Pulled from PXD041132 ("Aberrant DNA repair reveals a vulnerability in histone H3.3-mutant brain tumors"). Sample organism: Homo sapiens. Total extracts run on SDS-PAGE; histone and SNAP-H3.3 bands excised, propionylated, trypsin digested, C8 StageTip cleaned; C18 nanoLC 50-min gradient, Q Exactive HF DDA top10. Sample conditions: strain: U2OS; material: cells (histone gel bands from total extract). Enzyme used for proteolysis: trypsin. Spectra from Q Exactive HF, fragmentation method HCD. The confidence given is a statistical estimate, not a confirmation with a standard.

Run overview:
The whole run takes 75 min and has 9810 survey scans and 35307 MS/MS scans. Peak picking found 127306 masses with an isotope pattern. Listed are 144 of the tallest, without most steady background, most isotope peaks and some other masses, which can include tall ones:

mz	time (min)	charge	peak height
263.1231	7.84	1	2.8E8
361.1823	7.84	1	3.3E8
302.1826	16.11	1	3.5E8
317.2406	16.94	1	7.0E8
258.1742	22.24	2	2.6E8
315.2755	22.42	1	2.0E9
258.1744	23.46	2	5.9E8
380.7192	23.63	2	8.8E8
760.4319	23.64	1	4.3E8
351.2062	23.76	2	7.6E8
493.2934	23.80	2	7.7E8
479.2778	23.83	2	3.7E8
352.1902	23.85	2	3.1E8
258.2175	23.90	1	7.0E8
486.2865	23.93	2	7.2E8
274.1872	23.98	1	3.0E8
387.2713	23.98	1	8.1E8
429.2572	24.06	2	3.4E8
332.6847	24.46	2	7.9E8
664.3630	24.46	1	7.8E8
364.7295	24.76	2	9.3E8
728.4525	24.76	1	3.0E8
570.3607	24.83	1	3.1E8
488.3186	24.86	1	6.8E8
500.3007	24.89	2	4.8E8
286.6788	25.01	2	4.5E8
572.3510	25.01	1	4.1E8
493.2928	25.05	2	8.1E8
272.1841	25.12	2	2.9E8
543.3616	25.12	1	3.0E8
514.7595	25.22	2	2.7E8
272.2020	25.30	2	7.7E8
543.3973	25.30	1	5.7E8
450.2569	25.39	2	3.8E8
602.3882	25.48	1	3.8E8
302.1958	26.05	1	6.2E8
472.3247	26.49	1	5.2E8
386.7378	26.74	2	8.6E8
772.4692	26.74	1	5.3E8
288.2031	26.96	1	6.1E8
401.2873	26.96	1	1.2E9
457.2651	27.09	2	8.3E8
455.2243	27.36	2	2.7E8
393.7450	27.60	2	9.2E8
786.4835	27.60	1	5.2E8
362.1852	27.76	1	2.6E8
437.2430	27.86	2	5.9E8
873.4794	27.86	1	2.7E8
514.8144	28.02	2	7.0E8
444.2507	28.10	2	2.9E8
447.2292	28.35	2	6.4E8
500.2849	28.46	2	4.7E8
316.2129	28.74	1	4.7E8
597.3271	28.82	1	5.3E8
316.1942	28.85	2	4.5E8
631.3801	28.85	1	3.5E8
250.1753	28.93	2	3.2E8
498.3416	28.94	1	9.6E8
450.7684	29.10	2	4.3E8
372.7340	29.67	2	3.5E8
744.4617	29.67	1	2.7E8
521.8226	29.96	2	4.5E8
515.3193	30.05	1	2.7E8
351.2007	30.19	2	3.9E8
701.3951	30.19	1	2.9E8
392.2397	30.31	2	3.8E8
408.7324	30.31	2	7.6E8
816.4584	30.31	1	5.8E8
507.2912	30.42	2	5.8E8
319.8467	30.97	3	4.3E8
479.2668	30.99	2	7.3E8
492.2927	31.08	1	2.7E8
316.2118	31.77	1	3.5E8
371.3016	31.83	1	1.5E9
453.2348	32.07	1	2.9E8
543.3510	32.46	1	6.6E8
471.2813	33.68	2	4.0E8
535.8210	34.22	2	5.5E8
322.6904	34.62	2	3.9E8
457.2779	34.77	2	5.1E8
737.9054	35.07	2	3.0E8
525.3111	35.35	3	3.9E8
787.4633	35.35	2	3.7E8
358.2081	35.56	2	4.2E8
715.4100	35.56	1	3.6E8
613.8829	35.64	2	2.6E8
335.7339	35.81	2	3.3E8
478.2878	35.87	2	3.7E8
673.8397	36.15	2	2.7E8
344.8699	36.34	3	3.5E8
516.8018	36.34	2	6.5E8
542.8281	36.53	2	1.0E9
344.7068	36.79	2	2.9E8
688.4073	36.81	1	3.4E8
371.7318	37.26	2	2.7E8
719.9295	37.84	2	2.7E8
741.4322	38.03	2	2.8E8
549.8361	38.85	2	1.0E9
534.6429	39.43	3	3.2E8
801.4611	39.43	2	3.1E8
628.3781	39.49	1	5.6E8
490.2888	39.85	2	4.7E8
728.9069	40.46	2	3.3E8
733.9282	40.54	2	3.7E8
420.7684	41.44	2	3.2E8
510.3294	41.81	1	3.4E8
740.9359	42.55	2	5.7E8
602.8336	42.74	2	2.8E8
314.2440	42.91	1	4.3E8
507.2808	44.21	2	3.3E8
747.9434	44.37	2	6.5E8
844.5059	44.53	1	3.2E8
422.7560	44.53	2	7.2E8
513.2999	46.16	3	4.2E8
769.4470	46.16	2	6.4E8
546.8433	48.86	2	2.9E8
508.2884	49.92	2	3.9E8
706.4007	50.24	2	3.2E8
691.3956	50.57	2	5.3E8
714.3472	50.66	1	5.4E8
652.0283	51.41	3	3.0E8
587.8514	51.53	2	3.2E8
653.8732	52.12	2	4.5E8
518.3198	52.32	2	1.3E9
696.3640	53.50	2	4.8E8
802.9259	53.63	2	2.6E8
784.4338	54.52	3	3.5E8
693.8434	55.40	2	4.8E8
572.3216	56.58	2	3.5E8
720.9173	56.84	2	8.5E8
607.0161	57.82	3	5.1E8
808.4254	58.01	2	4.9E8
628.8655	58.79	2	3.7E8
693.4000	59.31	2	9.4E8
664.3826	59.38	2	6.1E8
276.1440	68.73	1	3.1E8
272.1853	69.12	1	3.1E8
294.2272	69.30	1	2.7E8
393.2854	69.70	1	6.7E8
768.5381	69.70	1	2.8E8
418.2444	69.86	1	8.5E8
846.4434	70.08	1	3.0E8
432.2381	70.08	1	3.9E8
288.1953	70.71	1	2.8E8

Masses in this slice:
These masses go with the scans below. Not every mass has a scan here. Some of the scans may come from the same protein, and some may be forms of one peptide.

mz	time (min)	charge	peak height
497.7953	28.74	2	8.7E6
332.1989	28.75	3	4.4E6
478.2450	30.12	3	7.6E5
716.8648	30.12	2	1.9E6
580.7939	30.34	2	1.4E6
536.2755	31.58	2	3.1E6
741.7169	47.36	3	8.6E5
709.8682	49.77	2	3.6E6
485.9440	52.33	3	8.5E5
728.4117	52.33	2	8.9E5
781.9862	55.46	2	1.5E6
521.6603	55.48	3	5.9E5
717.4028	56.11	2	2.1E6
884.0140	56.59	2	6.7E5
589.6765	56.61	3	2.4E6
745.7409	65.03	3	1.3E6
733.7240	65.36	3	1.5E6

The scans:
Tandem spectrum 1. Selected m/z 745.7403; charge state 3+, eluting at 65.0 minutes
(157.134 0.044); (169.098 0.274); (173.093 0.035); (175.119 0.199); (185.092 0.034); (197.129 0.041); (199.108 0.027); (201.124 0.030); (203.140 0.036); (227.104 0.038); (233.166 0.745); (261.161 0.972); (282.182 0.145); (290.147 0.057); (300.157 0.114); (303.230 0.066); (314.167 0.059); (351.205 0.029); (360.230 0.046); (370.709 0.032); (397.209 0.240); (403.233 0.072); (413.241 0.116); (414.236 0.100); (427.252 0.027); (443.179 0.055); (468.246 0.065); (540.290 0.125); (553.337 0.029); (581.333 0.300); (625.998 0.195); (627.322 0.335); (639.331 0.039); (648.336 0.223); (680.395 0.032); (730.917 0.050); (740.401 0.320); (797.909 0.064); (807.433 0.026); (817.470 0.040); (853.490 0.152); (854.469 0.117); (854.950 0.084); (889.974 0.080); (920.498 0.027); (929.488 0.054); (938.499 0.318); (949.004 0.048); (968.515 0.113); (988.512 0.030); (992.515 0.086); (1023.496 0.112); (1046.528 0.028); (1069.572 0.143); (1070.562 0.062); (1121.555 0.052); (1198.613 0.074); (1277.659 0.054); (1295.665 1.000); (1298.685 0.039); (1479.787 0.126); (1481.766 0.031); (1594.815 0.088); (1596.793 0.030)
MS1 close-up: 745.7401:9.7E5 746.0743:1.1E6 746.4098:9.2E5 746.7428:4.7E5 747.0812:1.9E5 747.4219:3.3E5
Labelled peaks: y1 +R 175.119, y2 +D 290.147, y3 +L 403.233, y4 +H 540.290, y5 +S 627.322, y5(2+) 314.167, y6 +L 740.401, y6(2+) 370.709, y7 +L 853.490, y7(2+) 427.252, y8 +D 968.515, y9 +T 1069.572, y10 +E 1198.613, y11 +P 1295.665, y11(2+) 648.336, y12 +K(prop) 1479.787, y13 +D 1594.815, y13(2+) 797.909, y15(2+) +AL 889.974, y16(2+) +P 938.499, y16(3+) 625.998, b2 +LF 261.161, b3 +V 360.230, y11-H2O 1277.659, y11-H2O(2+) 639.331, y16-H2O(2+) 929.488, a2 233.166, internal-PA 169.098, internal-VP 197.129, internal-PE-CO 199.108, internal-LS 201.124, internal-PE 227.104, internal-K(prop)P 282.182, internal-DK(prop) 300.157, internal-DK(prop)P 397.209, internal-LDK(prop) 413.241, internal-PETD 443.179, internal-PALDK(prop) 581.333
Peptide candidates:
* LFVPALDK(prop)PETDLLSHLDR [90%]
Source protein: Dual specificity protein phosphatase 12 (DUSP12, Q9UNI6)

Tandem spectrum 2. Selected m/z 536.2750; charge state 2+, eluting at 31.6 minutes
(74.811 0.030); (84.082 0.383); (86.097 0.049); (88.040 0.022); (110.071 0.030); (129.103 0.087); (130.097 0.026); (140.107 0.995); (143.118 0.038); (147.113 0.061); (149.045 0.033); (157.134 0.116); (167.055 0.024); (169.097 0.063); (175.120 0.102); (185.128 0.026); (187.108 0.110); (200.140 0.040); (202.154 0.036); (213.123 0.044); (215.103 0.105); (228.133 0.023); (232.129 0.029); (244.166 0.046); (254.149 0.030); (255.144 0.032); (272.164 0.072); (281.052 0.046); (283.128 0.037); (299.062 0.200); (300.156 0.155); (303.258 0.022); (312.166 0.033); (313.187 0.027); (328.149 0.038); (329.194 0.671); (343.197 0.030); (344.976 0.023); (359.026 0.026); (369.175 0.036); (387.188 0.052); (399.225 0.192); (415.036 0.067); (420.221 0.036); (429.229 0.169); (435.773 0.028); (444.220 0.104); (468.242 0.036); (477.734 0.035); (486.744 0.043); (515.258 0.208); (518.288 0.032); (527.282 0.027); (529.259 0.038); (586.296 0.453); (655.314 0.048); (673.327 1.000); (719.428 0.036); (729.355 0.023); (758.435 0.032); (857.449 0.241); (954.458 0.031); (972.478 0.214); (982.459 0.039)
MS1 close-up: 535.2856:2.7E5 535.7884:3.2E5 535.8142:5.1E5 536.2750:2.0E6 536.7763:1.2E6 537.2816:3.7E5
Labelled peaks: y1 +R 175.120, y3 +GP 329.194, y4 +D 444.220, y5 +A 515.258, y6 +A 586.296, y7 +S 673.327, y8 +K(prop) 857.449, y8(2+) 429.229, y9 +D 972.478, y9(2+) 486.744, b2 +VD 215.103, b3 +K(prop) 399.225, y2-NH3 255.144, y3-NH3 312.166, y7-H2O 655.314, y8-H2O(2+) 420.221, y9-H2O 954.458, y9-H2O(2+) 477.734, b4-H2O 468.242, a2 187.108, internal-K(prop)S-CO 244.166, internal-K(prop)S-H2O 254.149, internal-K(prop)S 272.164, internal-DK(prop) 300.156, internal-K(prop)SA 343.197, internal-DK(prop)S-H2O 369.175, internal-DK(prop)S 387.188, imm D 88.040
Peptide candidates:
* VDK(prop)SAADGPR [90%]
Source protein: Phenylalanine--tRNA ligase alpha subunit (FARSA, Q9Y285)

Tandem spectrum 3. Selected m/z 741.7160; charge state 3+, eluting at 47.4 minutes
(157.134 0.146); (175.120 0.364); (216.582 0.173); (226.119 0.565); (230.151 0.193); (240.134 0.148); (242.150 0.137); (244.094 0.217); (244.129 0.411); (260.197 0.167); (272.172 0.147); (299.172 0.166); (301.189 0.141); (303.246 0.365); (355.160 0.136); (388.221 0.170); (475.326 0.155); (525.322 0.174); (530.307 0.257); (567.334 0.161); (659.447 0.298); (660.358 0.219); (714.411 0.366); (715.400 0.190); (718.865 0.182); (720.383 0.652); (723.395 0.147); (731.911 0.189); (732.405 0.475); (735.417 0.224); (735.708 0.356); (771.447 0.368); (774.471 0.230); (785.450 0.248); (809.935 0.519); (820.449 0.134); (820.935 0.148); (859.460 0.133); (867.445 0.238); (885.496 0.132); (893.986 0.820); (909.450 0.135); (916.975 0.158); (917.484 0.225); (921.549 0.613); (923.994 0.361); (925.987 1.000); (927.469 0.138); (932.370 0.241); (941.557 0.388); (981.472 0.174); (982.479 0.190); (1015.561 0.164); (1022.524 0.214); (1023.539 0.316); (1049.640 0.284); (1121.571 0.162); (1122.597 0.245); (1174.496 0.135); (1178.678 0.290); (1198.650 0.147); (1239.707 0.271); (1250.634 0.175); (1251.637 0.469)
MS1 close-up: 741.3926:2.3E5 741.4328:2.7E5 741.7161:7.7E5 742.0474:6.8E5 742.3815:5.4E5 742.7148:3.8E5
Labelled peaks: y1 +R 175.120, y4 +AHK(prop) 567.334, y5 +F 714.411, y6 +A 785.450, y14(2+) 809.935, y15(2+) +D 867.445, y16(2+) +L 923.994, b14(2+) 718.865, y10-NH3 1122.597, y13-H2O(2+) 732.405, b3-H2O 244.094
Peptide candidates:
* SSSILDHREGSGPIAFAHK(prop)R isolated at M+2 [40%]
Source protein: Dual specificity protein phosphatase 12 (DUSP12, Q9UNI6), if the peptide is right

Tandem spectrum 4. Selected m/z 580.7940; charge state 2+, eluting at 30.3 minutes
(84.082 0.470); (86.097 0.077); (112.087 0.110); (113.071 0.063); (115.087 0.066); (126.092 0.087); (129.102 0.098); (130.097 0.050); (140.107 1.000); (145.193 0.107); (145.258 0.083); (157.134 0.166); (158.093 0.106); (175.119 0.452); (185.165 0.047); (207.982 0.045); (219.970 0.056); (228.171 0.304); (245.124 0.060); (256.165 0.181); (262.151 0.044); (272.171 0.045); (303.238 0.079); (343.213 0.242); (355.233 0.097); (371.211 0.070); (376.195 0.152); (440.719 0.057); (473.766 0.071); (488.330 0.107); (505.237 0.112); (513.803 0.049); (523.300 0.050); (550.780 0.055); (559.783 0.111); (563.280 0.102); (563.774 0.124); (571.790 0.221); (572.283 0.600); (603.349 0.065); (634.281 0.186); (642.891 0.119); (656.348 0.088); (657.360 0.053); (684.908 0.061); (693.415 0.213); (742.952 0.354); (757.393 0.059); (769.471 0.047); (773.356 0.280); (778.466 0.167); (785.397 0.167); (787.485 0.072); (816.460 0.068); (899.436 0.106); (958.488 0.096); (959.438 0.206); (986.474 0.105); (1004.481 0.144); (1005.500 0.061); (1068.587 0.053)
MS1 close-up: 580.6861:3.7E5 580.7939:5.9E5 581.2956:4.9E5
Labelled peaks: y1 +R 175.119, y2 +S 262.151, y3 +N 376.195, y4 +E 505.237, y5 +E 634.281, b2 +K(prop)W 371.211, b4 +RE 656.348, b5 +E 785.397, b6 +N 899.436, b7 +S 986.474, y1-NH3 158.093, y2-NH3 245.124, y6-NH3 773.356, y7-NH3 959.438, a1 157.134, a2 343.213, p-H2O(2+) 571.790, p-NH3(2+) 572.283, imm R-NH3 112.087
Peptide candidates:
* K(prop)WREENSR [80%]
* (prop)-KWREENSR [10%]
Source protein: ER membrane protein complex subunit 2 (EMC2, Q15006)

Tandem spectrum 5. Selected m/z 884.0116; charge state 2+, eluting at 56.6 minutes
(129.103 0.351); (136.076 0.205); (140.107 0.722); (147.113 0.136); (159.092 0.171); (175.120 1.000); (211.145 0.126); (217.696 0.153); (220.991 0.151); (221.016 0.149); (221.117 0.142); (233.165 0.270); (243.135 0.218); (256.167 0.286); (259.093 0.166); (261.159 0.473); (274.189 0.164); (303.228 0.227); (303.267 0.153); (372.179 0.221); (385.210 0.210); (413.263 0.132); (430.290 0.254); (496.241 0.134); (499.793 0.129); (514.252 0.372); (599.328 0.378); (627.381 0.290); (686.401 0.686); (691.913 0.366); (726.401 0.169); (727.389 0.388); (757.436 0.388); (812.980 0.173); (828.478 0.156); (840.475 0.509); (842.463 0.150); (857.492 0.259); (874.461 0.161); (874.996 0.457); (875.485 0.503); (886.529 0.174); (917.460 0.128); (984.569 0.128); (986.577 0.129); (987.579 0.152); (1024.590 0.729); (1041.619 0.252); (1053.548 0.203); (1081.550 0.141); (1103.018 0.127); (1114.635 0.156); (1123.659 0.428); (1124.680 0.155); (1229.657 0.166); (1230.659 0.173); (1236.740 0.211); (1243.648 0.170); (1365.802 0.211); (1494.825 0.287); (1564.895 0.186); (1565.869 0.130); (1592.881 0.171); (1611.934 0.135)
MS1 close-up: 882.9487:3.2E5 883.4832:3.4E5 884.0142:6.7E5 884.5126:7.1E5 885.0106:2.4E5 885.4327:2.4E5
Labelled peaks: y1 +R 175.120, y2 +V 274.189, y3 +R 430.290, y7 857.492, y8 +K(prop) 1041.619, y11(2+) +ELV 691.913, y13(2+) +LE 812.980, b3 +AAL 256.167, b4 +E 385.210, b5 +E 514.252, b7 +LV 726.401, y3-NH3 413.263, y5-NH3 599.328, y6-NH3 727.389, y7-NH3 840.475, y8-NH3 1024.590, y9-NH3 1123.659, y10-NH3 1236.740, y12-NH3 1494.825, b5-H2O 496.241, internal-LE 243.135, internal-EE 259.093, internal-LEE 372.179
Peptide candidates:
* AALEELVK(prop)LQGERVR [90%]
Source protein: Histidine--tRNA ligase, cytoplasmic (HARS1, P12081)

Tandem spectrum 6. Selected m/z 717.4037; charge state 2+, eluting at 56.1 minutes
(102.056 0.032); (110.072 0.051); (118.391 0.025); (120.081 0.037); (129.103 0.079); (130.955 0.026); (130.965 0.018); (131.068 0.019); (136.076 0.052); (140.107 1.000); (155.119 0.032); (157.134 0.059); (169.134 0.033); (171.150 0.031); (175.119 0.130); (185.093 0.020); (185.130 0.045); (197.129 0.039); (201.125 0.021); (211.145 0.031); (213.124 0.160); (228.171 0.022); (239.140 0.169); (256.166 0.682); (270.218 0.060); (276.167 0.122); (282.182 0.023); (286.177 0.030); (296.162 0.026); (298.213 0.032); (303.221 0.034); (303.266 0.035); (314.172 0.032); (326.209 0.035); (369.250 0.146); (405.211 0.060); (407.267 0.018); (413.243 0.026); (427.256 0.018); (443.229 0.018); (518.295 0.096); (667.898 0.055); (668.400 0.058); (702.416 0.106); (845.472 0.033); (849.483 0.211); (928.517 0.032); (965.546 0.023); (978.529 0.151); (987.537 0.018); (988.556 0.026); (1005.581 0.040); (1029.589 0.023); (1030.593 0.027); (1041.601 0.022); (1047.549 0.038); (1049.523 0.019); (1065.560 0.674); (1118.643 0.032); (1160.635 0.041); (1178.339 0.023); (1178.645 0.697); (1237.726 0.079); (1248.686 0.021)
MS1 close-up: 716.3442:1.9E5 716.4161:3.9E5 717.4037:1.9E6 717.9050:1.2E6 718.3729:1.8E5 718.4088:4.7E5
Labelled peaks: y1 +R 175.119, y2 +T 276.167, y3 +E 405.211, y4 +L 518.295, y5 +K(prop) 702.416, y6 +F 849.483, y7 +E 978.529, y8 +S 1065.560, y9 +L 1178.645, b2 +AK(prop) 256.166, b3 +L 369.250, y8-H2O 1047.549, y9-H2O 1160.635, b2-NH3 239.140, a2 228.171, internal-LS 201.125, internal-K(prop)L-CO 270.218, internal-K(prop)L 298.213, internal-K(prop)LE 427.256, imm E 102.056, imm F 120.081
Peptide candidates:
* AK(prop)LSEFK(prop)LETR [90%]
Source protein: 3'-5' exoribonuclease 1 (ERI1, Q8IV48)

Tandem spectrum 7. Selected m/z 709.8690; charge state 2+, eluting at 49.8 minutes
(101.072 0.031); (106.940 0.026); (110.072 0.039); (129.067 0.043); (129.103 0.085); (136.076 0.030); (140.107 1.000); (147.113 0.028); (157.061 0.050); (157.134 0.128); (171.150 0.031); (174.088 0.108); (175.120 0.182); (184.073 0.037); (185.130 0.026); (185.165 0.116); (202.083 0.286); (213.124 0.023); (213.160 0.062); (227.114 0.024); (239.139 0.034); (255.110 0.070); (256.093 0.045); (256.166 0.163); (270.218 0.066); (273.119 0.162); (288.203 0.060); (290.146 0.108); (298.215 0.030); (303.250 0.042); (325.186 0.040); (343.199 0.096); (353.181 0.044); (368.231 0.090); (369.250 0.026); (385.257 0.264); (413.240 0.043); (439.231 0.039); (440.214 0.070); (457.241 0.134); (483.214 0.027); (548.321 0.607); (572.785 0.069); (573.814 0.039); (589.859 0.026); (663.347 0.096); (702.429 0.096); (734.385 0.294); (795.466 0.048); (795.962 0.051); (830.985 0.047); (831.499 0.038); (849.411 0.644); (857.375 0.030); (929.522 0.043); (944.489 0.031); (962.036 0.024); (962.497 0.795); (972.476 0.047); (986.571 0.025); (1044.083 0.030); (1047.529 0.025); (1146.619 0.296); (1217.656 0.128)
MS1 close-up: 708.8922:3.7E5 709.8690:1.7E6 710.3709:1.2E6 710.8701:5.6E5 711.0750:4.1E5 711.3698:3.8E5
Labelled peaks: y1 +R 175.120, y2 +L 288.203, y3 +P 385.257, y4 +Y 548.321, y5 +D 663.347, y6 +A 734.385, y7 +D 849.411, y8 +L 962.497, y9 +K(prop) 1146.619, y9(2+) 573.814, y10 +A 1217.656, b2 +NS 202.083, b3 +A 273.119, b4 +K(prop) 457.241, y3-NH3 368.231, y8-H2O 944.489, b2-H2O 184.073, b3-H2O 255.110, b3-NH3 256.093, b4-H2O 439.231, b4-NH3 440.214, a2 174.088, internal-AK(prop) 256.166, internal-K(prop)L-CO 270.218, internal-K(prop)L 298.215, internal-SAK(prop)-H2O 325.186, internal-SAK(prop) 343.199, internal-AK(prop)L 369.250, internal-K(prop)LD 413.240, imm Y 136.076
Peptide candidates:
* NSAK(prop)LDADYPLR [90%]
Source protein: Density-regulated protein (DENR, O43583)

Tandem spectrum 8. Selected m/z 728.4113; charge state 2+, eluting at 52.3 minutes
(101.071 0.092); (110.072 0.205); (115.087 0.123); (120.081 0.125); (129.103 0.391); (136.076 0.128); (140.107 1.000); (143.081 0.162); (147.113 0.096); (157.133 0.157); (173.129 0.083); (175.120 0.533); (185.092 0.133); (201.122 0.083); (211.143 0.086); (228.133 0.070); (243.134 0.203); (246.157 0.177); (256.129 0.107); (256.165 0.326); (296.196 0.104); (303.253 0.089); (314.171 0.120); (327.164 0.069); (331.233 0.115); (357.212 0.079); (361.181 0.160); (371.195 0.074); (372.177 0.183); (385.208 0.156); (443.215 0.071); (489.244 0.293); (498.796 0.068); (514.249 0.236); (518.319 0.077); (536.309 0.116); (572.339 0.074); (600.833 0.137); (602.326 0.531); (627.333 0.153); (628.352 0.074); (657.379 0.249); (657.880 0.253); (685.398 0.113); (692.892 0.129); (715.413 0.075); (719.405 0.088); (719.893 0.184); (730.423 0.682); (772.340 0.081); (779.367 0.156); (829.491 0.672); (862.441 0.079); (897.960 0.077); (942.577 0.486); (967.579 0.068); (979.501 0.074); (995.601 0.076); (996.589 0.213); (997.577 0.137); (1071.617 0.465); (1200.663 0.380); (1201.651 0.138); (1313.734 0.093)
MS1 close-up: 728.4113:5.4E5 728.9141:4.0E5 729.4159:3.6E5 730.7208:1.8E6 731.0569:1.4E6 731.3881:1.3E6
Compared with scan 5, this peptide measures about 311.20 Da lighter. Recurring here: that scan's b3, b4, b5 and y1. Moved by the same mass, divided by the ion's charge: scan 5's y8 to 730.423 (y6 here), y11(2+) to 536.309 (y9(2+) here), y13(2+) to 657.379 (y11(2+) here).
Labelled peaks: y1 +R 175.120, y3 +GE 361.181, y4 +Q 489.244, y5 +L 602.326, y6 +K 730.423, y7 +V 829.491, y8 +L 942.577, y9 +E 1071.617, y9(2+) 536.309, y10 +E 1200.663, y10(2+) 600.833, y11 +L 1313.734, y11(2+) 657.379, y12(2+) +A 692.892, b2 +AA 143.081, b3 +L 256.165, b4 +E 385.208, b5 +E 514.249, b6 +L 627.333, b9 +VKL 967.579, a2 115.087, a4 357.212, p-H2O(2+) 719.405, p-NH3(2+) 719.893, internal-LE 243.134, internal-ALE 314.171, internal-LEE 372.177, internal-ALEE 443.215, imm Q 101.071, y11(2+) iso1 657.880
Peptide candidates:
* AALEELVKLQGER [99%]
Source protein: Histidine--tRNA ligase, cytoplasmic (HARS1, P12081)

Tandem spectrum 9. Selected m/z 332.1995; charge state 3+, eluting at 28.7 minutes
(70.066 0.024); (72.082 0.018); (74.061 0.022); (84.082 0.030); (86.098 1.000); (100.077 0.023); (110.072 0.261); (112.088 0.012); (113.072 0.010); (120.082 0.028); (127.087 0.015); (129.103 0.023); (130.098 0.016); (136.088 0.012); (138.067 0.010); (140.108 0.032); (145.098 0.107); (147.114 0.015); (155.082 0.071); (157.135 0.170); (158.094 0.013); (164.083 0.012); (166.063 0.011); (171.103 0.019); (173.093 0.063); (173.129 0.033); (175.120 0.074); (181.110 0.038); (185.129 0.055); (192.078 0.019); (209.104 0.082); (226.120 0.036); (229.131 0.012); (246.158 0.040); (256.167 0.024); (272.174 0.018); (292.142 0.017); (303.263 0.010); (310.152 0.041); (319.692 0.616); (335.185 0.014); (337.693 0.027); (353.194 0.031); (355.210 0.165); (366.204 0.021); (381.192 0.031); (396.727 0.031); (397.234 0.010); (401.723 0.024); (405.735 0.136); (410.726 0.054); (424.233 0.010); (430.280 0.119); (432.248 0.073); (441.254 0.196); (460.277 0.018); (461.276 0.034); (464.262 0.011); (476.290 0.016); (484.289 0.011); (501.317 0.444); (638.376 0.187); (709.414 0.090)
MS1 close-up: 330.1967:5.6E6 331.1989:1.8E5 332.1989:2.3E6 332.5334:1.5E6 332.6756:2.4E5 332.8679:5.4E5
Labelled peaks: y1 +R 175.120, y2 +A 246.158, y3 +K(prop) 430.280, y4 +A 501.317, y5 +H 638.376, y5(2+) 319.692, y6 +A 709.414, y6(2+) 355.210, y7(2+) +T 405.735, y8(2+) +A 441.254, b2 +LA 185.129, y1-NH3 158.094, y2-NH3 229.131, y4-NH3 484.289, y7-H2O(2+) 396.727, y8-H2O(2+) 432.248, a2 157.135, internal-AT-CO 145.098, internal-AT-H2O 155.082, internal-AT 173.093, internal-AH-CO 181.110, internal-AH 209.104, internal-AK(prop) 256.167, internal-TAH-H2O 292.142, internal-TAH 310.152, internal-ATAH 381.192, internal-AHAK(prop) 464.262, imm T 74.061, imm L/I 86.098, imm H 110.072, imm R-NH3 112.088
Peptide candidates:
* LATAHAK(prop)AR [90%]
Source protein: DNA replication licensing factor MCM3 (MCM3, P25205)

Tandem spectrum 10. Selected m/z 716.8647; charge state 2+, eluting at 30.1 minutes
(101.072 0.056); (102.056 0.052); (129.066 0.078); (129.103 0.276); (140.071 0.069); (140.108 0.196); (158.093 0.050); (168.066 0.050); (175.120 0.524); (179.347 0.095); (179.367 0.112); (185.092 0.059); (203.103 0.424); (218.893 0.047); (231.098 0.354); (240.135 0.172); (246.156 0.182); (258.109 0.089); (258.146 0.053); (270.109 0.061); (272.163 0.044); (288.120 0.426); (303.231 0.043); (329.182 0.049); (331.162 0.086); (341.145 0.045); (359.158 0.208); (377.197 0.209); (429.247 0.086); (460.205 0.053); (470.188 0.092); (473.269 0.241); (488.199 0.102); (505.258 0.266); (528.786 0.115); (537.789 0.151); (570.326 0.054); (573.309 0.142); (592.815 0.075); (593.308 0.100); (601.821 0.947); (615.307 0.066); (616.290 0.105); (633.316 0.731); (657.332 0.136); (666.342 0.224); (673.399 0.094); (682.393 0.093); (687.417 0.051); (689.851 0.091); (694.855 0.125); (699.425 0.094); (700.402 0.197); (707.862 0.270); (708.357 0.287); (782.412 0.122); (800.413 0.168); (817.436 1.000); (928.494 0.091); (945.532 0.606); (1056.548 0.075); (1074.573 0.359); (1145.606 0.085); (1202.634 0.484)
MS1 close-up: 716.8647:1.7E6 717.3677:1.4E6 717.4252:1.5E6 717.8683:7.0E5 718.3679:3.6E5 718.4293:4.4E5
Labelled peaks: y1 +R 175.120, y2 +A 246.156, y3 +M 377.197, y4 +Q 505.258, y5 +Q 633.316, y6 +K(prop) 817.436, y7 +K 945.532, y7(2+) 473.269, y8 +E 1074.573, y8(2+) 537.789, y9 +A 1145.606, y9(2+) 573.309, y10 +G 1202.634, y10(2+) 601.821, y11(2+) +E 666.342, b2 +TE 231.098, b3 +G 288.120, b4 +A 359.158, b5 +E 488.199, b6 +K 616.290, b7 +K(prop) 800.413, y1-NH3 158.093, y8-H2O(2+) 528.786, y10-H2O(2+) 592.815, y10-NH3(2+) 593.308, y11-H2O(2+) 657.332, b3-H2O 270.109, b4-H2O 341.145, b5-H2O 470.188, b7-H2O 782.412, a2 203.103, a4 331.162, a5 460.205, p-H2O(2+) 707.862, p-NH3(2+) 708.357, internal-GA 129.066, internal-EK-H2O 240.135, internal-EGA 258.109, internal-EK 258.146, internal-AEK 329.182, internal-EKK(prop)Q 570.326, imm Q 101.072, imm E 102.056
Peptide candidates:
* TEGAEKK(prop)QQMAR [90%]
Source protein: 14-3-3 protein zeta/delta (YWHAZ, P63104)

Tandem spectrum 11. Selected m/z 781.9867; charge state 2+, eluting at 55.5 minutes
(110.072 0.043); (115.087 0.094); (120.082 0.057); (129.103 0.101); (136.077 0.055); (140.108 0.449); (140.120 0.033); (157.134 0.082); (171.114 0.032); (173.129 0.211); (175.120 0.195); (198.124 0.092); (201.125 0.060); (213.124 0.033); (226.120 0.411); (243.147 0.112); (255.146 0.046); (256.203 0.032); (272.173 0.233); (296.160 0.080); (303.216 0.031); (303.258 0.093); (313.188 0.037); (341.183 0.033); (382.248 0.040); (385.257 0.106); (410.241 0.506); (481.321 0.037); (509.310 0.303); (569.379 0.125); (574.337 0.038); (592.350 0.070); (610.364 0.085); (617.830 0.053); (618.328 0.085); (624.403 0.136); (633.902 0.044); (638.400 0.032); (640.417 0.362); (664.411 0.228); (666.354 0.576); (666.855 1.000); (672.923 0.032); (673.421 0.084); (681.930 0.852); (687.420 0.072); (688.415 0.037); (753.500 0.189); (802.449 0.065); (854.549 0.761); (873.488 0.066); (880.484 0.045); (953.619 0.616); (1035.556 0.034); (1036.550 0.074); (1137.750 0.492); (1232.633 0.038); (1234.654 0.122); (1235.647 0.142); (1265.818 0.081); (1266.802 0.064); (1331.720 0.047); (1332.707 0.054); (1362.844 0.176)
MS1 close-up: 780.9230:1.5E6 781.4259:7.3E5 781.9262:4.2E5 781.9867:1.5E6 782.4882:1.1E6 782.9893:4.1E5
Labelled peaks: y1 +R 175.120, y2 +P 272.173, y3 +I 385.257, y4 +K(prop) 569.379, y5 +A 640.417, y6 +I 753.500, y7 +T 854.549, y8 +V 953.619, y9 +K(prop) 1137.750, y11 +PQ 1362.844, y11(2+) 681.930, b2 +TV 201.125, b5 +PQK(prop) 610.364, y2-NH3 255.146, y10-H2O(2+) 624.403, y11-H2O(2+) 672.923, y11-NH3(2+) 673.421, b5-H2O 592.350, a2 173.129, internal-PQ-CO 198.124, internal-PQ 226.120, internal-QK(prop) 313.188, internal-PQK(prop) 410.241, internal-VPQK(prop) 509.310
Peptide candidates:
* TVPQK(prop)VTIAK(prop)IPR [90%]
Source protein: Density-regulated protein (DENR, O43583)

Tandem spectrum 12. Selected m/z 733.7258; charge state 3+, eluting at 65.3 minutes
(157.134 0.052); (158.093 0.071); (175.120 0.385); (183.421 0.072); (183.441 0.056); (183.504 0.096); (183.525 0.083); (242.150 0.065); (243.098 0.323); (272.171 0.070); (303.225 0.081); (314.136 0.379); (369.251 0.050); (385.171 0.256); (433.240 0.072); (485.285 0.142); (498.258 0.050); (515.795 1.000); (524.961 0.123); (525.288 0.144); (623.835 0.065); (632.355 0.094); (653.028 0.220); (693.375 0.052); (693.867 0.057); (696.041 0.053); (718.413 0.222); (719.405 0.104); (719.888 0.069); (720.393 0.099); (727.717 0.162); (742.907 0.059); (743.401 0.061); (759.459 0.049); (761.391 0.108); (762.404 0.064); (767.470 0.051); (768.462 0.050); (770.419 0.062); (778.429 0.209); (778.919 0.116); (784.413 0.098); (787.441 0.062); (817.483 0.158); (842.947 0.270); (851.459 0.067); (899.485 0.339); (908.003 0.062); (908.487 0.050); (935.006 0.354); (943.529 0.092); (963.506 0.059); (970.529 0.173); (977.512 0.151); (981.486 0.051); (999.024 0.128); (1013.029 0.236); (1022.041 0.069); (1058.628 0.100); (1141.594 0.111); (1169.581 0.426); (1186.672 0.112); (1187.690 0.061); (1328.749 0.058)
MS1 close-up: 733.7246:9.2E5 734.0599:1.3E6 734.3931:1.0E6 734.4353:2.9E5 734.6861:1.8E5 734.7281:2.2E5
Labelled peaks: y1 +R 175.120, y5 485.285, y6 +F 632.355, y7 +E 761.391, y9(2+) +LR 515.795, y11(2+) +SE 623.835, y15(2+) 851.459, y16(2+) +L 908.003, y17(2+) +A 943.529, y18(3+) +A 653.028, y19(3+) +E 696.041, b2 +(ac)-AE 243.098, b3 +A 314.136, b4 +A 385.171, b5 +L 498.258, b11 1169.581, b13(2+) +LR 719.888, b14(2+) +E 784.413, b18(2+) 977.512, b19(2+) +A 1013.029, y1-NH3 158.093, y8-H2O 899.485, y12-NH3(2+) 693.375, y13-NH3(2+) 742.907, y14-NH3(2+) 778.429, y15-NH3(2+) 842.947, y17-NH3(2+) 935.006, y18-NH3(2+) 970.529, a11 1141.594, p-H2O(3+) 727.717, b13(2+) iso1 720.393
Peptide candidates:
* (ac)-AEAALEAVRSELREFPAAAR [99%]
Source protein: Bifunctional peptidase and (3S)-lysyl hydroxylase JMJD7 (JMJD7, P0C870) (or a close relative)

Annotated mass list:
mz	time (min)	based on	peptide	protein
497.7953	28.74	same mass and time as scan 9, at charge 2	LATAHAK(prop)AR	MCM3
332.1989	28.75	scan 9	LATAHAK(prop)AR	MCM3
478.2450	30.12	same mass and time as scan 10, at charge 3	TEGAEKK(prop)QQMAR	YWHAZ
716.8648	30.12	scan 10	TEGAEKK(prop)QQMAR	YWHAZ
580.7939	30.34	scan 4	K(prop)WREENSR (site uncertain)	EMC2
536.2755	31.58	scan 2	VDK(prop)SAADGPR	FARSA
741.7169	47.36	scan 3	SSSILDHREGSGPIAFAHK(prop)R isolated at M+2 (only a guess)	DUSP12, if the peptide is right
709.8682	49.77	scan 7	NSAK(prop)LDADYPLR	DENR
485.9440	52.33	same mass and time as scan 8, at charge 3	AALEELVKLQGER	HARS1
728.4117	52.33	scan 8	AALEELVKLQGER	HARS1
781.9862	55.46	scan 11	TVPQK(prop)VTIAK(prop)IPR	DENR
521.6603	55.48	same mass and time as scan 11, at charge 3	TVPQK(prop)VTIAK(prop)IPR	DENR
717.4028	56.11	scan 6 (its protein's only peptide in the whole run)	AK(prop)LSEFK(prop)LETR	ERI1 (rests on one peptide)
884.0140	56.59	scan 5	AALEELVK(prop)LQGERVR	HARS1
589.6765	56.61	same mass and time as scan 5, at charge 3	AALEELVK(prop)LQGERVR	HARS1
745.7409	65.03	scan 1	LFVPALDK(prop)PETDLLSHLDR	DUSP12
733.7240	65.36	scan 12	(ac)-AEAALEAVRSELREFPAAAR	JMJD7 (or a close relative)

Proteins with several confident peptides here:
- Scans 5 and 8: 2 peptides of Histidine--tRNA ligase, cytoplasmic (HARS1, P12081). These scans cover residues 5-19 of its 509 residues.
- Scans 7 and 11: 2 peptides of Density-regulated protein (DENR, O43583). These scans cover residues 19-30 and 110-122 of its 198 residues.